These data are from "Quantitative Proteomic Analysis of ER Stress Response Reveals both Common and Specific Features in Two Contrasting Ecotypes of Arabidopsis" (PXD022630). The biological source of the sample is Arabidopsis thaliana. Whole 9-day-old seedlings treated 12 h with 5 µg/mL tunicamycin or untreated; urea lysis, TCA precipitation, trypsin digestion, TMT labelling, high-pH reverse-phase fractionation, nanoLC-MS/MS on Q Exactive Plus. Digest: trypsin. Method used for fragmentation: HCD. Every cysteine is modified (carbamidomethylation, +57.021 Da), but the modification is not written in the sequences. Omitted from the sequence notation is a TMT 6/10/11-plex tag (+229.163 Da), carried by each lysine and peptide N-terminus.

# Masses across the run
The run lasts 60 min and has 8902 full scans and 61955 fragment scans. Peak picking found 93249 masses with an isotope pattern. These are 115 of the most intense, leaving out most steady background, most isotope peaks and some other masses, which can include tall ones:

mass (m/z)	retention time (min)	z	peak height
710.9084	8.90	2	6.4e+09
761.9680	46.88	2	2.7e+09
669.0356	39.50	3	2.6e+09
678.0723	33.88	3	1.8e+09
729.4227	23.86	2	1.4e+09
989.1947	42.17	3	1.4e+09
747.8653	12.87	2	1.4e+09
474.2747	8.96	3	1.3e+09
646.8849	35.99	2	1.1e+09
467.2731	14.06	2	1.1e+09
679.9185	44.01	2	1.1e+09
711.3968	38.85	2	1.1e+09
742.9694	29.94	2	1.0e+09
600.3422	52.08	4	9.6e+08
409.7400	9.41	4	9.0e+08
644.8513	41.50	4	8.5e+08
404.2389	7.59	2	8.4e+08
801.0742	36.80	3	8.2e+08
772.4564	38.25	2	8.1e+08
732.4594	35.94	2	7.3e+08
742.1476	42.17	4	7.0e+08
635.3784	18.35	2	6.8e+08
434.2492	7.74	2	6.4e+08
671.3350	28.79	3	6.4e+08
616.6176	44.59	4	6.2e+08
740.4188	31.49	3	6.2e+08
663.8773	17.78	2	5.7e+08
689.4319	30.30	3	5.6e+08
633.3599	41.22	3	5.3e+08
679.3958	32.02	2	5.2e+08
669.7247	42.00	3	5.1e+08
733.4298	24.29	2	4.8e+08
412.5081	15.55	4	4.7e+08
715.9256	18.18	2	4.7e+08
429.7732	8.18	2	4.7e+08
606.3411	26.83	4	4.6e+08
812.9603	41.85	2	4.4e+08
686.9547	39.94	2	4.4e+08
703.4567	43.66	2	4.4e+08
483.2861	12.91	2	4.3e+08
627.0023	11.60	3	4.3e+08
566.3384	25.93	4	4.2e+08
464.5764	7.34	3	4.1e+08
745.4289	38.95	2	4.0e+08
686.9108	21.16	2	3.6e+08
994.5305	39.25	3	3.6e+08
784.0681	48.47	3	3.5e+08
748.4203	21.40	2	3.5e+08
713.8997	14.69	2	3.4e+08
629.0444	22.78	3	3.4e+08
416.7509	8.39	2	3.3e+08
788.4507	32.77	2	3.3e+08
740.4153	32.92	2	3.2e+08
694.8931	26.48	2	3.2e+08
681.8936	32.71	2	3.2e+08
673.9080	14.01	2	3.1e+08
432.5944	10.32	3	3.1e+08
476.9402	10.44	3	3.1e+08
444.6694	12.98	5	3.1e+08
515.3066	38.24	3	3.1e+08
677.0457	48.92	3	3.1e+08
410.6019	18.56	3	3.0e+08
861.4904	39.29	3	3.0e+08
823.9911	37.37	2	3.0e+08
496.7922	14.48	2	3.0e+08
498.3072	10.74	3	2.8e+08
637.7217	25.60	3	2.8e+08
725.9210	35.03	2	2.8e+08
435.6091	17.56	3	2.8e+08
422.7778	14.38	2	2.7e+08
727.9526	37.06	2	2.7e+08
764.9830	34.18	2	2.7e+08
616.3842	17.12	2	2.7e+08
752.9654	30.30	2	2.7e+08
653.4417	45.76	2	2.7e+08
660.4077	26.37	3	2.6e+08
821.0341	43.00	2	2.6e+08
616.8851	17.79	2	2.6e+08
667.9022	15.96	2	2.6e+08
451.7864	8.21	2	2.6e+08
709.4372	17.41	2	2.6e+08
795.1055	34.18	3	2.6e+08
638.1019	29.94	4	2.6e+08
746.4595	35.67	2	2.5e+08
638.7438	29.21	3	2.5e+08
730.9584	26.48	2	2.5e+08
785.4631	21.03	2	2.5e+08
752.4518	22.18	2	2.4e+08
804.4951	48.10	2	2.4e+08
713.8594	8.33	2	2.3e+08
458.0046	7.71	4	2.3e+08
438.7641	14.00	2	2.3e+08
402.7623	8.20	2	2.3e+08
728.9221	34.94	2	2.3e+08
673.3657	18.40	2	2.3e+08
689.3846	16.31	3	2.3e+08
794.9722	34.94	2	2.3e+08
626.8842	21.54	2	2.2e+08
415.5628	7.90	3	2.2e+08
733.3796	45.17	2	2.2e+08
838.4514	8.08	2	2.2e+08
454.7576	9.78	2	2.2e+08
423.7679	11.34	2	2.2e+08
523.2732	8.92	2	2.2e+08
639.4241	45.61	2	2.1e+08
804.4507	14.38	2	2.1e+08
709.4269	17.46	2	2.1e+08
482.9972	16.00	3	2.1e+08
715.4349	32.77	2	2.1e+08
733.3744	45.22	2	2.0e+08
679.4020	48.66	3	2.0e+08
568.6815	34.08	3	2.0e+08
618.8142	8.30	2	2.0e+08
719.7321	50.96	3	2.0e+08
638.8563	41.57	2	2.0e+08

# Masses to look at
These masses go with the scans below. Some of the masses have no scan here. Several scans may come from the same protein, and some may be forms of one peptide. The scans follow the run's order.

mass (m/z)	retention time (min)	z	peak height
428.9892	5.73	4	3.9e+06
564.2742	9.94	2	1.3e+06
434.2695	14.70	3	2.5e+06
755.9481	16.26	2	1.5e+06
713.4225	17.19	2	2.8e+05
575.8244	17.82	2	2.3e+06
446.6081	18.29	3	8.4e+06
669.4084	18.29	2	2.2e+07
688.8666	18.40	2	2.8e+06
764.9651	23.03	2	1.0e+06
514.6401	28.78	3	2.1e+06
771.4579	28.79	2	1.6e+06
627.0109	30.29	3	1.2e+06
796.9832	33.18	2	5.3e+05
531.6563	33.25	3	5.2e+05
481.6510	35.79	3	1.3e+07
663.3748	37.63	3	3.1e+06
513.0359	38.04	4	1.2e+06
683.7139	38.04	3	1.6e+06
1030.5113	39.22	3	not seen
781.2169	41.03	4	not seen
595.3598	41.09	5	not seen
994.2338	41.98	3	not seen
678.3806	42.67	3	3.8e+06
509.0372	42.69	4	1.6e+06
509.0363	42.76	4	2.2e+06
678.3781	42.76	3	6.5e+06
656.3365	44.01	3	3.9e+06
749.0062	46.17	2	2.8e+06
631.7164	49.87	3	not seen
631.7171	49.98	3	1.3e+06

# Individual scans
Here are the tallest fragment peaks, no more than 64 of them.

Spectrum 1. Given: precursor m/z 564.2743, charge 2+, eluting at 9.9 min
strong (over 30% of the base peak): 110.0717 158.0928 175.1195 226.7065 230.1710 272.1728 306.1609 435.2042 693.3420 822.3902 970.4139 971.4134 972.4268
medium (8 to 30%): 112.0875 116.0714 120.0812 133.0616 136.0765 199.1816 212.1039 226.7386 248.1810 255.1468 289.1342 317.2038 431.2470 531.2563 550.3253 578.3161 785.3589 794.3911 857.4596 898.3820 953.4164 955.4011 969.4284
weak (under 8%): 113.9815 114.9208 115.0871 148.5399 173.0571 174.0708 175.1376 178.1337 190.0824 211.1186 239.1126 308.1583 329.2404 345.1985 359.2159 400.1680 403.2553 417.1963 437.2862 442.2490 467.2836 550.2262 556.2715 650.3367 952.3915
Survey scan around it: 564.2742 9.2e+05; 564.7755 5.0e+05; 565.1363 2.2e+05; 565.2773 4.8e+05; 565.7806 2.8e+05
What it could be:
#1 SNFDEMR (prob. 95%)
Matched peaks: y1 at 175.1195, y2 at 306.1609, y3 at 435.2042, y4 at 550.2262, b1 at 317.2038, b2 at 431.2470, b3 at 578.3161, b4 at 693.3420, b5 at 822.3902, y1-NH3 at 158.0928, y2-NH3 at 289.1342, y3-H2O at 417.1963, a2 at 403.2553, a3 at 550.3253, a5 at 794.3911, Imm-R-NH3 at 112.0875, Imm-F at 120.0812, cleaved tag at 230.1710

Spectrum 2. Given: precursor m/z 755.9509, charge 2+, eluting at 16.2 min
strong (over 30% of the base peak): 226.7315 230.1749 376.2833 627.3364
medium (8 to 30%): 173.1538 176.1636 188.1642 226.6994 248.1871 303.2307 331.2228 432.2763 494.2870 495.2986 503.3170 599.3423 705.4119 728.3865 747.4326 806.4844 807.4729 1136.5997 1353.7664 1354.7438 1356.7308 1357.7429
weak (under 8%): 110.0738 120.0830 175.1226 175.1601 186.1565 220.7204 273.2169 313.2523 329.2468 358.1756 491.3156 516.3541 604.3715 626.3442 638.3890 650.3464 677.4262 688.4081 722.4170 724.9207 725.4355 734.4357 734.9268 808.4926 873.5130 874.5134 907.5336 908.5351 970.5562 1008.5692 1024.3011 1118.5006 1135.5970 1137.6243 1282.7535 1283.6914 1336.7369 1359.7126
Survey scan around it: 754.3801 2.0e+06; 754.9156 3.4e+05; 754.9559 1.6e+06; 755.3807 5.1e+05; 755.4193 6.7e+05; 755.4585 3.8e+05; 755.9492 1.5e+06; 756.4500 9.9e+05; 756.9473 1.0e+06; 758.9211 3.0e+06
What it could be:
#1 TTATTPAFDK (prob. 90%)
Matched peaks: y1 at 376.2833, y2 at 491.3156, y3 at 638.3890, y5 at 806.4844, y6 at 907.5336, y7 at 1008.5692, b1 at 331.2228, b2 at 432.2763, b3 at 503.3170, b4 at 604.3715, b5 at 705.4119, b7 at 873.5130, b9 at 1135.5970, a1 at 303.2307, a5 at 677.4262, precursor-NH3++ at 747.4326, Imm-F at 120.0830, cleaved tag at 230.1749

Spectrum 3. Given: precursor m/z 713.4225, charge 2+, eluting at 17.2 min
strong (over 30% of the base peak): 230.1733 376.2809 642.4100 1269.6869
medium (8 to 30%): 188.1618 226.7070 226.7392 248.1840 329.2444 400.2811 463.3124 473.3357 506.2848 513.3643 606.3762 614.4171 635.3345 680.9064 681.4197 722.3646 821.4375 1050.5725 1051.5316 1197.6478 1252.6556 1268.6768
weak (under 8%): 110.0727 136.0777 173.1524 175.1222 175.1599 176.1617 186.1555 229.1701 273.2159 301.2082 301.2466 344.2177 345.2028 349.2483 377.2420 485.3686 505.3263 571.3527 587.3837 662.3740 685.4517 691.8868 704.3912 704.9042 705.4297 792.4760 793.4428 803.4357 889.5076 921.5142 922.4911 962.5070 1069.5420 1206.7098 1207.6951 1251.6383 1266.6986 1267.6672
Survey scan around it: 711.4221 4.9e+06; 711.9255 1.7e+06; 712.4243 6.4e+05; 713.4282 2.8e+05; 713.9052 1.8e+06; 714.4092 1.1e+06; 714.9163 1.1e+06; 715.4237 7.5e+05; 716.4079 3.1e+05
What it could be: unassigned

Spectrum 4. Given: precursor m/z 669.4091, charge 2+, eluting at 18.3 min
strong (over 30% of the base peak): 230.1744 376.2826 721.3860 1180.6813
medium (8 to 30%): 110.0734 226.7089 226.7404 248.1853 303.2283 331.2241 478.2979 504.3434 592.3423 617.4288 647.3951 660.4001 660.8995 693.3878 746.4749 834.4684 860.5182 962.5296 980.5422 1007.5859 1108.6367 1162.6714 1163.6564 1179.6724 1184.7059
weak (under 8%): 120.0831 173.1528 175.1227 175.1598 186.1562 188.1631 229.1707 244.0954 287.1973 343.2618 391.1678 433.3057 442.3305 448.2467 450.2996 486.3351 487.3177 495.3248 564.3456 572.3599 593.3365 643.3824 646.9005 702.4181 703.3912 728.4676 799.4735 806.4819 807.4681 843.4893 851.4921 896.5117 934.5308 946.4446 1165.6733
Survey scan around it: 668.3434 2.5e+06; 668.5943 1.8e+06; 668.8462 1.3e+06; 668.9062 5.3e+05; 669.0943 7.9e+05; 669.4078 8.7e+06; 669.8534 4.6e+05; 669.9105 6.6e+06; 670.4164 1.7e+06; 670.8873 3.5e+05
What it could be:
#1 TFNELQK (prob. 99%)
Matched peaks: y1 at 376.2826, y2 at 504.3434, y3 at 617.4288, y4 at 746.4749, y5 at 860.5182, y6 at 1007.5859, b1 at 331.2241, b2 at 478.2979, b3 at 592.3423, b4 at 721.3860, b5 at 834.4684, b6 at 962.5296, y2-H2O at 486.3351, y2-NH3 at 487.3177, y4-H2O at 728.4676, y5-NH3 at 843.4893, a1 at 303.2283, a2 at 450.2996, a3 at 564.3456, a4 at 693.3878, a5 at 806.4819, a6 at 934.5308, precursor-H2O++ at 660.4001, precursor-NH3++ at 660.8995, int NE at 244.0954, int FNE at 391.1678, Imm-F at 120.0831, cleaved tag at 230.1744, b3 isotope at 593.3365

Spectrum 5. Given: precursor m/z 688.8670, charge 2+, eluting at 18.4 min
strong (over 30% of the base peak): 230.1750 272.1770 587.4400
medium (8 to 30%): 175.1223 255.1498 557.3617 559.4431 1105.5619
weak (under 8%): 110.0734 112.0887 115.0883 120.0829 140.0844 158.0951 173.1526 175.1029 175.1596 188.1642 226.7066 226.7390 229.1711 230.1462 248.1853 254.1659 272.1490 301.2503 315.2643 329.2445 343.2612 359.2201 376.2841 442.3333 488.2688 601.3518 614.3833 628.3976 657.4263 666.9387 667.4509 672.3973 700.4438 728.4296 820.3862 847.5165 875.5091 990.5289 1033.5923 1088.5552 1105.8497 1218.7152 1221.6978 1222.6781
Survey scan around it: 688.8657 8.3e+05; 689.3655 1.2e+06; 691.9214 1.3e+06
What it could be:
#1 IVDGNFDDPR (prob. 65%)
#2 VIDGNFDDPR (prob. 25%)
The evidence is split between these peptides.
Matched peaks for the leading candidate: y1 at 175.1223, y2 at 272.1770, b1 at 343.2612, b2 at 442.3333, b3 at 557.3617, b4 at 614.3833, b5 at 728.4296, b6 at 875.5091, b7 at 990.5289, b8 at 1105.5619, y1-NH3 at 158.0951, y2-H2O at 254.1659, y2-NH3 at 255.1498, a1 at 315.2643, a5 at 700.4438, a6 at 847.5165, Imm-R-NH3 at 112.0887, Imm-F at 120.0829, cleaved tag at 230.1750

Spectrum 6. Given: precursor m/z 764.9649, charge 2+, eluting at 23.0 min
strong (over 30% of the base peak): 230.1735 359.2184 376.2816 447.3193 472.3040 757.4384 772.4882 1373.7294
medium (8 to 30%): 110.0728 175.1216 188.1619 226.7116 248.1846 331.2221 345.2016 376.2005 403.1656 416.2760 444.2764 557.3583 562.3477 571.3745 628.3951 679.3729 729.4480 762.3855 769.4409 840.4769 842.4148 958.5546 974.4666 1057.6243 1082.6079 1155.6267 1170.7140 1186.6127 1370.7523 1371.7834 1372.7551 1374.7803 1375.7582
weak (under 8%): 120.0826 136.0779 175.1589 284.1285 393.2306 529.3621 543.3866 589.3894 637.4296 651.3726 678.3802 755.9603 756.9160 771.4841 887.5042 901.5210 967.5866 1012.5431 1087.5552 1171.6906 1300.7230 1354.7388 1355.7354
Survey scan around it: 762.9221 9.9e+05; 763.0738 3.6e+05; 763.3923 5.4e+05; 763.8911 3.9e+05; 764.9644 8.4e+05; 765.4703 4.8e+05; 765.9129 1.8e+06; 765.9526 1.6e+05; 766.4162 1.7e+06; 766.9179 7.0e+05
What it could be:
#1 EIVGEPIDAK (prob. 99%)
Matched peaks: y1 at 376.2816, y2 at 447.3193, y3 at 562.3477, y5 at 772.4882, y7 at 958.5546, y8 at 1057.6243, y9 at 1170.7140, b1 at 359.2184, b2 at 472.3040, b3 at 571.3745, b4 at 628.3951, b5 at 757.4384, b7 at 967.5866, b8 at 1082.6079, a1 at 331.2221, a5 at 729.4480, precursor-H2O++ at 755.9603, int GEP at 284.1285, cleaved tag at 230.1735

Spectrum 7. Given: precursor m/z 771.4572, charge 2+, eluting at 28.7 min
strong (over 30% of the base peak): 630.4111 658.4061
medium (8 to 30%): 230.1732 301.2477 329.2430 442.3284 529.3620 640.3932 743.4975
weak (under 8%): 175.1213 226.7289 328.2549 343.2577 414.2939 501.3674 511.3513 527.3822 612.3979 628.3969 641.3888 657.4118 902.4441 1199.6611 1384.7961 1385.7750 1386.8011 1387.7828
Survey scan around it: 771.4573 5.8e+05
What it could be:
#1 LALIGAGQAEVDR (prob. 90%)
Matched peaks: y1 at 175.1213, y9 at 902.4441, y12 at 1199.6611, b1 at 343.2577, b2 at 414.2939, b3 at 527.3822, cleaved tag at 230.1732

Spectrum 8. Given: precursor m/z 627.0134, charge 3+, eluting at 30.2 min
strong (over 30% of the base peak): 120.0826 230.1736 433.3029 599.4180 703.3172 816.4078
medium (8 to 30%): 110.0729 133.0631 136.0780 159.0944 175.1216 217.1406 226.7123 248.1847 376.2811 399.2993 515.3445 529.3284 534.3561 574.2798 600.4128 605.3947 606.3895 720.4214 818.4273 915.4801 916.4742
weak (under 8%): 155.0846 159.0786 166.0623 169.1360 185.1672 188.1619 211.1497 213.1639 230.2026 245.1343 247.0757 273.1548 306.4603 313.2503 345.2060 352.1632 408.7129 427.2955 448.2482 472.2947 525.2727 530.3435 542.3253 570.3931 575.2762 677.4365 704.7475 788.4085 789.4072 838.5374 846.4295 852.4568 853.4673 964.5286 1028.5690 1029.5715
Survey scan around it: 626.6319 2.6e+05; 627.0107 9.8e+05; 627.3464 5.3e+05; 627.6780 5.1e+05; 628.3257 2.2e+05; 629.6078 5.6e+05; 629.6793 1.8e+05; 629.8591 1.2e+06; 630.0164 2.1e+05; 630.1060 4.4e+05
What it could be:
#1 DNDEIVLMDATGK (prob. 99%)
Matched peaks: y1 at 376.2811, y2 at 433.3029, y3 at 534.3561, y4 at 605.3947, y5 at 720.4214, y7 at 964.5286, b1 at 345.2060, b3 at 574.2798, b4 at 703.3172, b5 at 816.4078, b6 at 915.4801, b7 at 1028.5690, a5 at 788.4085, cleaved tag at 230.1736, b3 isotope at 575.2762, y4 isotope at 606.3895, b6 isotope at 916.4742, b7 isotope at 1029.5715

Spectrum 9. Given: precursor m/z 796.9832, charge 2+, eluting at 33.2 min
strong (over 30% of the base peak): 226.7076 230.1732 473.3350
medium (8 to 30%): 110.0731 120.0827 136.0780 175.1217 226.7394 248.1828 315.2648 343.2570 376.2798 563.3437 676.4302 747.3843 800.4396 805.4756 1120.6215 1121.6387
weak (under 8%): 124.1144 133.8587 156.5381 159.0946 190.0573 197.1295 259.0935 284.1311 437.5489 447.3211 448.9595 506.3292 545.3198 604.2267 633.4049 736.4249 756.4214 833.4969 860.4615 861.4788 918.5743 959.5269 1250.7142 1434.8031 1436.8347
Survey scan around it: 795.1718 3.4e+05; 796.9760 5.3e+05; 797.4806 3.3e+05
What it could be:
#1 IYGLELSDPK (prob. 99%)
Matched peaks: y1 at 376.2798, y2 at 473.3350, y9 at 1250.7142, b1 at 343.2570, b2 at 506.3292, b3 at 563.3437, b4 at 676.4302, b5 at 805.4756, b6 at 918.5743, b8 at 1120.6215, a1 at 315.2648, Imm-Y at 136.0780, cleaved tag at 230.1732, b8 isotope at 1121.6387

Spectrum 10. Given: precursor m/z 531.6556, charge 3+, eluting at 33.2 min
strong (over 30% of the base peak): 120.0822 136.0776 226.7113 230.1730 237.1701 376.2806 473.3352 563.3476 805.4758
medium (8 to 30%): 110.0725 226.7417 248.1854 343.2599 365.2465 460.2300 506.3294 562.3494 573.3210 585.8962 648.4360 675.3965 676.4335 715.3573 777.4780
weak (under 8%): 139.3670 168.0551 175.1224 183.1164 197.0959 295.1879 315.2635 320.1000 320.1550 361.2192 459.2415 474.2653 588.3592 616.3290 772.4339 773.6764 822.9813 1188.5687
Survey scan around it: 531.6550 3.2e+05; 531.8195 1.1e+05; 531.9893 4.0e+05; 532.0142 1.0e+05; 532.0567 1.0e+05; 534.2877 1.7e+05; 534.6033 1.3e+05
Same neutral mass as scan 9, in a different charge state and at about the same time. Recurring here: scan 9's b1, b2, b3, b4, b5, y1 and y2.
What it could be:
#1 IYGLELSDPK (prob. 99%)
Matched peaks: y1 at 376.2806, y2 at 473.3352, y2++ at 237.1701, y3 at 588.3592, y4 at 675.3965, b1 at 343.2599, b2 at 506.3294, b3 at 563.3476, b4 at 676.4335, b5 at 805.4758, a1 at 315.2635, a4 at 648.4360, a5 at 777.4780, Imm-Y at 136.0776, cleaved tag at 230.1730

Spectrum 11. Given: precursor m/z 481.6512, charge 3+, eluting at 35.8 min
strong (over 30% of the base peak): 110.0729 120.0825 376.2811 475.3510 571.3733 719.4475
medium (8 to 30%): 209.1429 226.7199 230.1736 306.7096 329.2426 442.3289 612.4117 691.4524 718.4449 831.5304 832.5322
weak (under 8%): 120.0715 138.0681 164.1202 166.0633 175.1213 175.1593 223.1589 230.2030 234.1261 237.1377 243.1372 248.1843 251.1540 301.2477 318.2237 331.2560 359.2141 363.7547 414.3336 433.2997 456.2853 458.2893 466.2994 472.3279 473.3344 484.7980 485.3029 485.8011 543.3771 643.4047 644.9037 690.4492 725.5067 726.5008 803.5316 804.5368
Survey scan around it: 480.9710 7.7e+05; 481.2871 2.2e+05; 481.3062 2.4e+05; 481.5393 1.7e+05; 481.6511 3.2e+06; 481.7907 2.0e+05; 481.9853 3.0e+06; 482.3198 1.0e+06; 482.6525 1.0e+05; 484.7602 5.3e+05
What it could be:
#1 VLEFLHVK (prob. 90%)
Matched peaks: y1 at 376.2811, y2 at 475.3510, y3 at 612.4117, y3++ at 306.7096, b1 at 329.2426, b2 at 442.3289, b3 at 571.3733, b4 at 718.4449, b5 at 831.5304, b6++ at 484.7980, a1 at 301.2477, a2 at 414.3336, a3 at 543.3771, a4 at 690.4492, a5 at 803.5316, int HV-CO at 209.1429, int LH-CO at 223.1589, int HV at 237.1377, int LE at 243.1372, int LH at 251.1540, Imm-H at 110.0729, Imm-F at 120.0825, cleaved tag at 230.1736, b6++ isotope at 485.3029, b6++ 2nd isotope at 485.8011

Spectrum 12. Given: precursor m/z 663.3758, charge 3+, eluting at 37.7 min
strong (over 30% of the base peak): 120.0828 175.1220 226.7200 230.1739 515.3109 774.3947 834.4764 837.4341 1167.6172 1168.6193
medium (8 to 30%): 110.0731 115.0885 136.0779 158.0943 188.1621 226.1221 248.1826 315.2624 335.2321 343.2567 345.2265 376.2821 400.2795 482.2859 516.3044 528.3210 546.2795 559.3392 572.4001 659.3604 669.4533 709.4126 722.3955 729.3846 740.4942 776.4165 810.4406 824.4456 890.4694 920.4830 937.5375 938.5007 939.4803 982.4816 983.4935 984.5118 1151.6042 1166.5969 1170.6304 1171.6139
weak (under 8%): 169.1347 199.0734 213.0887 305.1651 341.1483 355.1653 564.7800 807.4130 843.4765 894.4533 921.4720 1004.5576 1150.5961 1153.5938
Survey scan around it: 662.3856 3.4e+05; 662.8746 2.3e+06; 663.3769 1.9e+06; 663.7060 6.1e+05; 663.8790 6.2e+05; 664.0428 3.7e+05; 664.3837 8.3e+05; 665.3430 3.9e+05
What it could be:
#1 LTDYDTLLDNIHGLR (prob. 99%)
Matched peaks: y1 at 175.1220, y3 at 345.2265, y4 at 482.2859, y6 at 709.4126, y7 at 824.4456, y8 at 937.5375, b1 at 343.2567, b3 at 559.3392, b4 at 722.3955, b5 at 837.4341, b6 at 938.5007, y1-NH3 at 158.0943, y7-NH3 at 807.4130, b6-H2O at 920.4830, a1 at 315.2624, Imm-H at 110.0731, Imm-Y at 136.0779, cleaved tag at 230.1739, b6-H2O isotope at 921.4720

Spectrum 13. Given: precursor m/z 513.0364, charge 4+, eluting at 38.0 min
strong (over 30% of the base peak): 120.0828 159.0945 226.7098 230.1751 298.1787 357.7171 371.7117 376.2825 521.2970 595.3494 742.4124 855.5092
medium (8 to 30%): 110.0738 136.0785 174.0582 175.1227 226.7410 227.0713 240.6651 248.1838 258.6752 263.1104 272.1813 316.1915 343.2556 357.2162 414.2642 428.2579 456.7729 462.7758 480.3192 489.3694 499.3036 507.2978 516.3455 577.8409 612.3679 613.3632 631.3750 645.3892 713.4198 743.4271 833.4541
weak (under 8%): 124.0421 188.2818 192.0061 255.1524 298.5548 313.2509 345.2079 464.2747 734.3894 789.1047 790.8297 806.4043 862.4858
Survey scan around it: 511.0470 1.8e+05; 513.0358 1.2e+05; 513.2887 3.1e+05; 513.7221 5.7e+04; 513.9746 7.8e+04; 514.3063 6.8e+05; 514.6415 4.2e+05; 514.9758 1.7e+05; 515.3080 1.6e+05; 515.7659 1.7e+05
What it could be:
#1 IHDFLWLAEDGM(+15.99)K (prob. 99%)
Matched peaks: y1 at 376.2825, b1 at 343.2556, b2 at 480.3192, b2++ at 240.6651, b3 at 595.3494, b3++ at 298.1787, b4 at 742.4124, b4++ at 371.7117, b5 at 855.5092, b5++ at 428.2579, b6++ at 521.2970, b7++ at 577.8409, b8++ at 613.3632, y3-CH4SO at 516.3455, y4-CH4SO at 631.3750, y5-H2O at 806.4043, int DF at 263.1104, Imm-H at 110.0738, Imm-F at 120.0828, Imm-W at 159.0945, cleaved tag at 230.1751, b4 isotope at 743.4271

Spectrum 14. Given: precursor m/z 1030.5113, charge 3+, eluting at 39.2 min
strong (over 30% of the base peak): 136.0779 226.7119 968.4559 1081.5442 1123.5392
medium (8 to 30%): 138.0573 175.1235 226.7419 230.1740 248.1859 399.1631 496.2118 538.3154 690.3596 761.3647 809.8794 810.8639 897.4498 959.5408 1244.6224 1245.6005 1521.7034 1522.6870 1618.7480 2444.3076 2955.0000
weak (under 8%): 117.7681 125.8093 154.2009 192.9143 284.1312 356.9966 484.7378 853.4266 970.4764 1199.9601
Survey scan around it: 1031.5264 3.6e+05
What it could be:
#1 TEETYDIYLLPPGEDPEACQSYLR with an M+1 precursor (prob. 90%)
Matched peaks: y1 at 175.1235, y4 at 538.3154, y7 at 897.4498, y9 at 1123.5392, y13 at 1521.7034, y13++ at 761.3647, y14 at 1618.7480, y14++ at 809.8794, b4 at 690.3596, b5 at 853.4266, b6 at 968.4559, b7 at 1081.5442, b8 at 1244.6224, int PGE at 284.1312, int PGED at 399.1631, int PPGED at 496.2118, Imm-Y at 136.0779, cleaved tag at 230.1740, y13 isotope at 1522.6870

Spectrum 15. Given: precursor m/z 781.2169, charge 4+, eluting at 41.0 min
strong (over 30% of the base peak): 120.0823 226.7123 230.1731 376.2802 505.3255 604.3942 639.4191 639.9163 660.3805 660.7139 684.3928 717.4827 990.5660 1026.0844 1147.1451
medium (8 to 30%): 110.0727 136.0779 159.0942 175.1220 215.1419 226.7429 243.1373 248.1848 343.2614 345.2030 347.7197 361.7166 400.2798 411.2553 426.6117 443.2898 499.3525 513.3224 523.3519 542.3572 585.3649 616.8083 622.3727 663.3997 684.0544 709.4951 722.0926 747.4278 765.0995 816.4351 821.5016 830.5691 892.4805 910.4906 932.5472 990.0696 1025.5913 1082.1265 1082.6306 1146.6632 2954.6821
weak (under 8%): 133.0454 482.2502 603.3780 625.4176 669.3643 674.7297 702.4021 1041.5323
What it could be:
#1 QNLHVVKPSTSVDDALELLVEK (prob. 99%)
Matched peaks: y1 at 376.2802, y2 at 505.3255, y3 at 604.3942, y4 at 717.4827, y5 at 830.5691, y20++++ at 663.3997, b3 at 585.3649, b4++ at 361.7166, b5 at 821.5016, b5++ at 411.2553, b7++ at 639.4191, b7+++ at 426.6117, b13++ at 932.5472, b14++ at 990.0696, b14+++ at 660.3805, b15++ at 1025.5913, b15+++ at 684.0544, b16++ at 1082.1265, b17++ at 1146.6632, int KPS at 542.3572, Imm-H at 110.0727, cleaved tag at 230.1731, b7++ isotope at 639.9163, b14+++ isotope at 660.7139

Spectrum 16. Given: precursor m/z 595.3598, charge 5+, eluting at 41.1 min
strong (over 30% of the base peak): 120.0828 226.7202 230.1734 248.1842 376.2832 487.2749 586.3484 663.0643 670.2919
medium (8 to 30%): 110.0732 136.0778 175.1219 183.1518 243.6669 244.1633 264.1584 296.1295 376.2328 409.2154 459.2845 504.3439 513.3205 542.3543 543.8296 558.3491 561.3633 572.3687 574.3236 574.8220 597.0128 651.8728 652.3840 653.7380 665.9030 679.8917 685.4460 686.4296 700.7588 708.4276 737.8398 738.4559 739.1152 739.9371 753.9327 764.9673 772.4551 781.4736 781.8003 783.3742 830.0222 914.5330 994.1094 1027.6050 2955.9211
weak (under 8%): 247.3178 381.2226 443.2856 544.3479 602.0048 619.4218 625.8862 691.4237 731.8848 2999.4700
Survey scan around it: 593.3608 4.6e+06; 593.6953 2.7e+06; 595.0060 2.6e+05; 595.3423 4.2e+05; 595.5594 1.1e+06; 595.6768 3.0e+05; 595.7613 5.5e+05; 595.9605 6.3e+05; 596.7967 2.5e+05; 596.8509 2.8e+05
What it could be: no reliable match

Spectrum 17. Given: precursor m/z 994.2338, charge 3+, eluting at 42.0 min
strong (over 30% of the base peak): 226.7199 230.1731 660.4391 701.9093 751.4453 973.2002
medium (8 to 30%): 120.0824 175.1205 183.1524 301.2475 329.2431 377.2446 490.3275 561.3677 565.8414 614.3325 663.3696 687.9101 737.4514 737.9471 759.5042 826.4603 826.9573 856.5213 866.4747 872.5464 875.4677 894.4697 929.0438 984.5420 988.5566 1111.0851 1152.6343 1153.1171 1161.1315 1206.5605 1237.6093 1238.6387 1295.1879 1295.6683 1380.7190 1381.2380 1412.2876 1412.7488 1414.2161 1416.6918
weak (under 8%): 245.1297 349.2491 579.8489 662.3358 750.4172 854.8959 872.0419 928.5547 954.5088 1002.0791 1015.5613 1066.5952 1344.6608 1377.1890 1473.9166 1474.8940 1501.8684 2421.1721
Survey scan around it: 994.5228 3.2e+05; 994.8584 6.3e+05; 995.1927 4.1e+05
What it could be:
#1 FLAVVPETLEGKPYTNSAVLCGR with an M+1 precursor (prob. 99%)
Matched peaks: y1 at 175.1205, y11 at 1237.6093, y13++ at 826.4603, y18++ at 1111.0851, b1 at 377.2446, b2 at 490.3275, b3 at 561.3677, b4 at 660.4391, b5 at 759.5042, b12++ at 872.0419, b14++ at 1002.0791, b17++ at 1153.1171, a1 at 349.2491, Imm-F at 120.0824, cleaved tag at 230.1731, y13++ isotope at 826.9573, b12++ isotope at 872.5464

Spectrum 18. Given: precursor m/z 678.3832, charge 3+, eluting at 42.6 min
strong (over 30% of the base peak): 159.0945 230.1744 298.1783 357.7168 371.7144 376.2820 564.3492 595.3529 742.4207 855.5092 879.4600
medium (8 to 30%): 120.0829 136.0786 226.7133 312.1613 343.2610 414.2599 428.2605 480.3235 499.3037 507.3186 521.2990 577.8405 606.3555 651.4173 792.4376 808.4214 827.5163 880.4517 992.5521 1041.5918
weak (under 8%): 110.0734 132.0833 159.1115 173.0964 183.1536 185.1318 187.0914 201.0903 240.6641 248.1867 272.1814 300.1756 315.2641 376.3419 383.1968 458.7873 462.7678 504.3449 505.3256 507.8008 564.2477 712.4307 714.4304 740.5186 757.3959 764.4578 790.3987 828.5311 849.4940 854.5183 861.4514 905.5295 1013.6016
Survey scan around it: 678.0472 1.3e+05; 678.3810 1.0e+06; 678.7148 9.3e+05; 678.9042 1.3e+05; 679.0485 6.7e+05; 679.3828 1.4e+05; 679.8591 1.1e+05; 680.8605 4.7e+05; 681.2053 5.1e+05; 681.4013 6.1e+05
Relative to scan 13, this peptide measures about 15.99 Da lighter. The peaks in common include that scan's b3++, b4, b4++, b5, b5++, b6++, b7++ and y1.
What it could be:
#1 IHDFLWLAEDGMK (prob. 99%)
Matched peaks: y1 at 376.2820, y2 at 507.3186, y3 at 564.3492, y5 at 808.4214, y6 at 879.4600, y7 at 992.5521, b1 at 343.2610, b2 at 480.3235, b2++ at 240.6641, b3 at 595.3529, b3++ at 298.1783, b4 at 742.4207, b4++ at 371.7144, b5 at 855.5092, b5++ at 428.2605, b6 at 1041.5918, b6++ at 521.2990, b7++ at 577.8405, y6-H2O at 861.4514, a1 at 315.2641, a4 at 714.4304, a5 at 827.5163, a6 at 1013.6016, int AE-CO at 173.0964, int LA at 185.1318, int AE at 201.0903, int LW-CO at 272.1814, int LW at 300.1756, Imm-H at 110.0734, Imm-F at 120.0829, Imm-W at 159.0945, cleaved tag at 230.1744, a5 isotope at 828.5311, y6 isotope at 880.4517

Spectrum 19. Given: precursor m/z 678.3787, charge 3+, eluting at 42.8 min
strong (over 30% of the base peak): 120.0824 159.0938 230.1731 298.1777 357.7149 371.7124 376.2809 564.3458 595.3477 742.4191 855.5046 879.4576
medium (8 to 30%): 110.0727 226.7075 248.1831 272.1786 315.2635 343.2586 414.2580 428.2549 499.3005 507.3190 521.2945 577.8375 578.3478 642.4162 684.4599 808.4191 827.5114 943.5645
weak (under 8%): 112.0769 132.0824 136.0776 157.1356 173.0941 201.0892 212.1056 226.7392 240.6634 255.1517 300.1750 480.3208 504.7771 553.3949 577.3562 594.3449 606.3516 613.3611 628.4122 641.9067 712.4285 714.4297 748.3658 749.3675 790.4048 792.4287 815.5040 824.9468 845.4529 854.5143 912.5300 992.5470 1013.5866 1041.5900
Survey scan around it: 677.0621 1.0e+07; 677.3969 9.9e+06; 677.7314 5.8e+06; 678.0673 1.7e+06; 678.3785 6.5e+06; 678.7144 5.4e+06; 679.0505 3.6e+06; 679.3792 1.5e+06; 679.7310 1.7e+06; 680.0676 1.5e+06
The same precursor as scan 18 and at about the same time. The peaks in common include that scan's b6++, b7++, y1, y2, y3, y5, y6 and y7.
What it could be:
#1 IHDFLWLAEDGMK (prob. 99%)
Matched peaks: y1 at 376.2809, y2 at 507.3190, y3 at 564.3458, y5 at 808.4191, y6 at 879.4576, y7 at 992.5470, b1 at 343.2586, b2 at 480.3208, b2++ at 240.6634, b3 at 595.3477, b3++ at 298.1777, b4 at 742.4191, b4++ at 371.7124, b5 at 855.5046, b5++ at 428.2549, b6 at 1041.5900, b6++ at 521.2945, b7++ at 577.8375, b8++ at 613.3611, y5-H2O at 790.4048, a1 at 315.2635, a4 at 714.4297, a5 at 827.5114, a6 at 1013.5866, int AE-CO at 173.0941, int AE at 201.0892, int LW-CO at 272.1786, int LW at 300.1750, Imm-H at 110.0727, Imm-F at 120.0824, Imm-W at 159.0938, cleaved tag at 230.1731, b7++ isotope at 578.3478

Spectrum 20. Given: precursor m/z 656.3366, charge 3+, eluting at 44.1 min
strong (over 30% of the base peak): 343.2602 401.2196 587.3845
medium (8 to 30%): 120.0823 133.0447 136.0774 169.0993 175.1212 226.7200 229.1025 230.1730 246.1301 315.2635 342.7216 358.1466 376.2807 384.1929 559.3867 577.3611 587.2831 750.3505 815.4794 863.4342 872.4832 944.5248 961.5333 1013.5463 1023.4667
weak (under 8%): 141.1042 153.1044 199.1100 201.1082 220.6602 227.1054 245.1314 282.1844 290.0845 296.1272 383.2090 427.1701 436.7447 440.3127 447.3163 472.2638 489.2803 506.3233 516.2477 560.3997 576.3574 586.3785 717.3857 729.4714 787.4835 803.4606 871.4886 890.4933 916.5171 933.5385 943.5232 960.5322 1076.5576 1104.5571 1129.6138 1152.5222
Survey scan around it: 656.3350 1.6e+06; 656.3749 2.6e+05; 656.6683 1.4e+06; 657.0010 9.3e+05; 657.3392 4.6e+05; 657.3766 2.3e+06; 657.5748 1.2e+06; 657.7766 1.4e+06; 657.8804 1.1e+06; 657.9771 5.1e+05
What it could be:
#1 LPFPMECLYADPER (prob. 99%)
Matched peaks: y1 at 175.1212, y3 at 401.2196, y4 at 516.2477, y5 at 587.2831, y6 at 750.3505, y7 at 863.4342, y8 at 1023.4667, y9 at 1152.5222, b1 at 343.2602, b2 at 440.3127, b3 at 587.3845, b5 at 815.4794, b6 at 944.5248, b7 at 1104.5571, y3-H2O at 383.2090, y3-NH3 at 384.1929, a1 at 315.2635, a3 at 559.3867, a5 at 787.4835, a6 at 916.5171, a7 at 1076.5576, int PE-CO at 199.1100, int PM-CO at 201.1082, int PE at 227.1054, int PM at 229.1025, int PF at 245.1314, int EC at 290.0845, int PME at 358.1466, Imm-F at 120.0823, Imm-C(cam) at 133.0447, Imm-Y at 136.0774, cleaved tag at 230.1730, a3 isotope at 560.3997

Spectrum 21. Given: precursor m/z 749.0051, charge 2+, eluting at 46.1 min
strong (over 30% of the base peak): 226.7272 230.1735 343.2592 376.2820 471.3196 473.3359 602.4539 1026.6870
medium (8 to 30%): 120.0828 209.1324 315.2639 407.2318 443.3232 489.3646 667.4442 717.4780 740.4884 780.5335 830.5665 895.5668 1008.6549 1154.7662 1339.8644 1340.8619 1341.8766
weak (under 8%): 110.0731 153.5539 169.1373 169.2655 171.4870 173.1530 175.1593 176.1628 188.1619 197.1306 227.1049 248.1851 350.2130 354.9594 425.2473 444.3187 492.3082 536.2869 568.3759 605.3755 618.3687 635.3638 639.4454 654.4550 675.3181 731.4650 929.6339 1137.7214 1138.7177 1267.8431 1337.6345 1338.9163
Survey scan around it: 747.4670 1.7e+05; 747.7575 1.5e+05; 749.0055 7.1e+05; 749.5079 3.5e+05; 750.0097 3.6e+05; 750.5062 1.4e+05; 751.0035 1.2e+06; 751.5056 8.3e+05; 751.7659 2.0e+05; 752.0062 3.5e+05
What it could be:
#1 LQPVIDLLK (prob. 99%)
Matched peaks: y1 at 376.2820, y2 at 489.3646, y3 at 602.4539, y4 at 717.4780, y5 at 830.5665, y6 at 929.6339, y7 at 1026.6870, y8 at 1154.7662, b1 at 343.2592, b2 at 471.3196, b3 at 568.3759, b4 at 667.4442, b5 at 780.5335, b6 at 895.5668, b7 at 1008.6549, y8-NH3 at 1137.7214, a1 at 315.2639, a2 at 443.3232, a4 at 639.4454, precursor-NH3++ at 740.4884, int PV-CO at 169.1373, int PV at 197.1306, int PVID at 425.2473, cleaved tag at 230.1735, a2 isotope at 444.3187, y8-NH3 isotope at 1138.7177

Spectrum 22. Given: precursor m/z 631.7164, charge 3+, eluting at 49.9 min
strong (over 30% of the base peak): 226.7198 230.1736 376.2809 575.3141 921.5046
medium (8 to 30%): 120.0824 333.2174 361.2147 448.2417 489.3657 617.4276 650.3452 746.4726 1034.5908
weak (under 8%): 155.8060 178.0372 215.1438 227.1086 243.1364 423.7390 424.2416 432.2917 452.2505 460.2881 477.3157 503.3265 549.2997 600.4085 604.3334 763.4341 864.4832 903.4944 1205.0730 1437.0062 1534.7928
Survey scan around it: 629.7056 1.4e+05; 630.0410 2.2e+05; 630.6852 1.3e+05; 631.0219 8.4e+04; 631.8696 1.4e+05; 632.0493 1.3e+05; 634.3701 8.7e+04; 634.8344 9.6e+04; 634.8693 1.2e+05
What it could be:
#1 W(+31.99)TTLTGLLEQLK (prob. 90%)
Matched peaks: y1 at 376.2809, y2 at 489.3657, y3 at 617.4276, y4 at 746.4726, b1 at 448.2417, b2 at 549.2997, b3 at 650.3452, b4 at 763.4341, b5 at 864.4832, b6 at 921.5046, b7 at 1034.5908, y3-NH3 at 600.4085, b6-H2O at 903.4944, cleaved tag at 230.1736

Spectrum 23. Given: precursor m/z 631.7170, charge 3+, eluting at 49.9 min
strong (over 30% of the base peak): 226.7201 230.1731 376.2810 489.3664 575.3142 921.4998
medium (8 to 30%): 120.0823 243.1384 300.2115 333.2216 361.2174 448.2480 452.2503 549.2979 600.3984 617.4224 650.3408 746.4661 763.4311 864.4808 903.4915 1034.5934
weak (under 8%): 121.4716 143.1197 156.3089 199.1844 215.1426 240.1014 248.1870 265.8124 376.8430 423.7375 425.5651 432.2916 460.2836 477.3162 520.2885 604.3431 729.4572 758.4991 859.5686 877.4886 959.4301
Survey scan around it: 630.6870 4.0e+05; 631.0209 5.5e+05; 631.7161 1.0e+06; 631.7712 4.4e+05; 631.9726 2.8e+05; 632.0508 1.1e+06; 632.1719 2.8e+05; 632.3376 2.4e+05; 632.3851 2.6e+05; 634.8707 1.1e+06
Same precursor as scan 22 and at about the same time. Recurring here: that scan's b4, b5, b6, b7, y1, y2, y3 and y4.
What it could be:
#1 W(+31.99)TTLTGLLEQLK (prob. 90%)
Matched peaks: y1 at 376.2810, y2 at 489.3664, y3 at 617.4224, y4 at 746.4661, y5 at 859.5686, b1 at 448.2480, b2 at 549.2979, b3 at 650.3408, b4 at 763.4311, b5 at 864.4808, b6 at 921.4998, b7 at 1034.5934, y3-NH3 at 600.3984, y4-NH3 at 729.4572, b6-H2O at 903.4915, int TL at 215.1426, int LE at 243.1384, cleaved tag at 230.1731

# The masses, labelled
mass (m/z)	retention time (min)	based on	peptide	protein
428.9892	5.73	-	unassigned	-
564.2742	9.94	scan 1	SNFDEMR	PROP1-like PPR domain-containing protein (A0A654ECT9)
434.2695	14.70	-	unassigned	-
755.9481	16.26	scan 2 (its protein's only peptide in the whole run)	TTATTPAFDK	Tubulin alpha-6 chain (A0A654EH35) (rests on one peptide)
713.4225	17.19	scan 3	unassigned	-
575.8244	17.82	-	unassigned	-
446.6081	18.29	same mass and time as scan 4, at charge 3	TFNELQK	CBSX2
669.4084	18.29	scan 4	TFNELQK	CBSX2
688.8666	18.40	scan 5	IVDGNFDDPR (uncertain)	-
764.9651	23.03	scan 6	EIVGEPIDAK	a variant or close relative of CAS1
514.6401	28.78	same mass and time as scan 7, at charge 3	LALIGAGQAEVDR	CAS1
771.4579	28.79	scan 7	LALIGAGQAEVDR	CAS1
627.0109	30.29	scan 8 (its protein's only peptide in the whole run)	DNDEIVLMDATGK	At3g15810 (rests on one peptide)
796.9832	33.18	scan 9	IYGLELSDPK	PROP1-like PPR domain-containing protein (A0A654ECT9)
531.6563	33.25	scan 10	IYGLELSDPK	PROP1-like PPR domain-containing protein (A0A654ECT9)
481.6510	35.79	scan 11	VLEFLHVK	-
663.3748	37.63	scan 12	LTDYDTLLDNIHGLR	TTM1
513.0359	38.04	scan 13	IHDFLWLAEDGM(+15.99)K	CAS1
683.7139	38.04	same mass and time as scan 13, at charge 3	IHDFLWLAEDGM(+15.99)K	CAS1
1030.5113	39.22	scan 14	TEETYDIYLLPPGEDPEACQSYLR with an M+1 precursor	TTM1
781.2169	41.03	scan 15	QNLHVVKPSTSVDDALELLVEK	CBSX2
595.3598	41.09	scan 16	unassigned	-
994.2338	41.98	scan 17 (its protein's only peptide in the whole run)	FLAVVPETLEGKPYTNSAVLCGR with an M+1 precursor	Uncharacterized protein (F4JKZ9) (rests on one peptide)
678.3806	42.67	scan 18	IHDFLWLAEDGMK	CAS1
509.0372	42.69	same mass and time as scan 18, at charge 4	IHDFLWLAEDGMK	CAS1
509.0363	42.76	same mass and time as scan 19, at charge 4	IHDFLWLAEDGMK	CAS1
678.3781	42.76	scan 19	IHDFLWLAEDGMK	CAS1
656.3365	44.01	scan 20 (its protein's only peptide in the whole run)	LPFPMECLYADPER	Thioredoxin superfamily protein (Q8L5Y8) (rests on one peptide)
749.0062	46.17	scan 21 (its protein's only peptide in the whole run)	LQPVIDLLK	Threonylcarbamoyl-AMP synthase (A0A1I9LM38) (rests on one peptide)
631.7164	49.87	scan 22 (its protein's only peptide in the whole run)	W(+31.99)TTLTGLLEQLK	At4g02530 (rests on one peptide)
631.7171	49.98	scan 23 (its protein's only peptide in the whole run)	W(+31.99)TTLTGLLEQLK	At4g02530 (rests on one peptide)

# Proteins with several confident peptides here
- Scans 1, 9 and 10: 2 peptides of PROP1-like PPR domain-containing protein (At1g19520, A0A654ECT9). These scans cover residues 282-291 and 546-552 of its 725 residues.
- Scans 4 and 15: 2 peptides of CBS domain-containing protein CBSX2, chloroplastic (CBSX2, Q9C5D0). These scans cover residues 87-108 and 157-163 of its 238 residues.
- Scans 6, 7, 13, 18 and 19: 3 peptides of Cycloartenol synthase (CAS1, P38605) or of its close relatives.
- Scans 12 and 14: 2 peptides of Inorganic pyrophosphatase TTM1 (TTM1, Q9C9B9). These scans cover residues 116-130 and 276-299 of its 643 residues.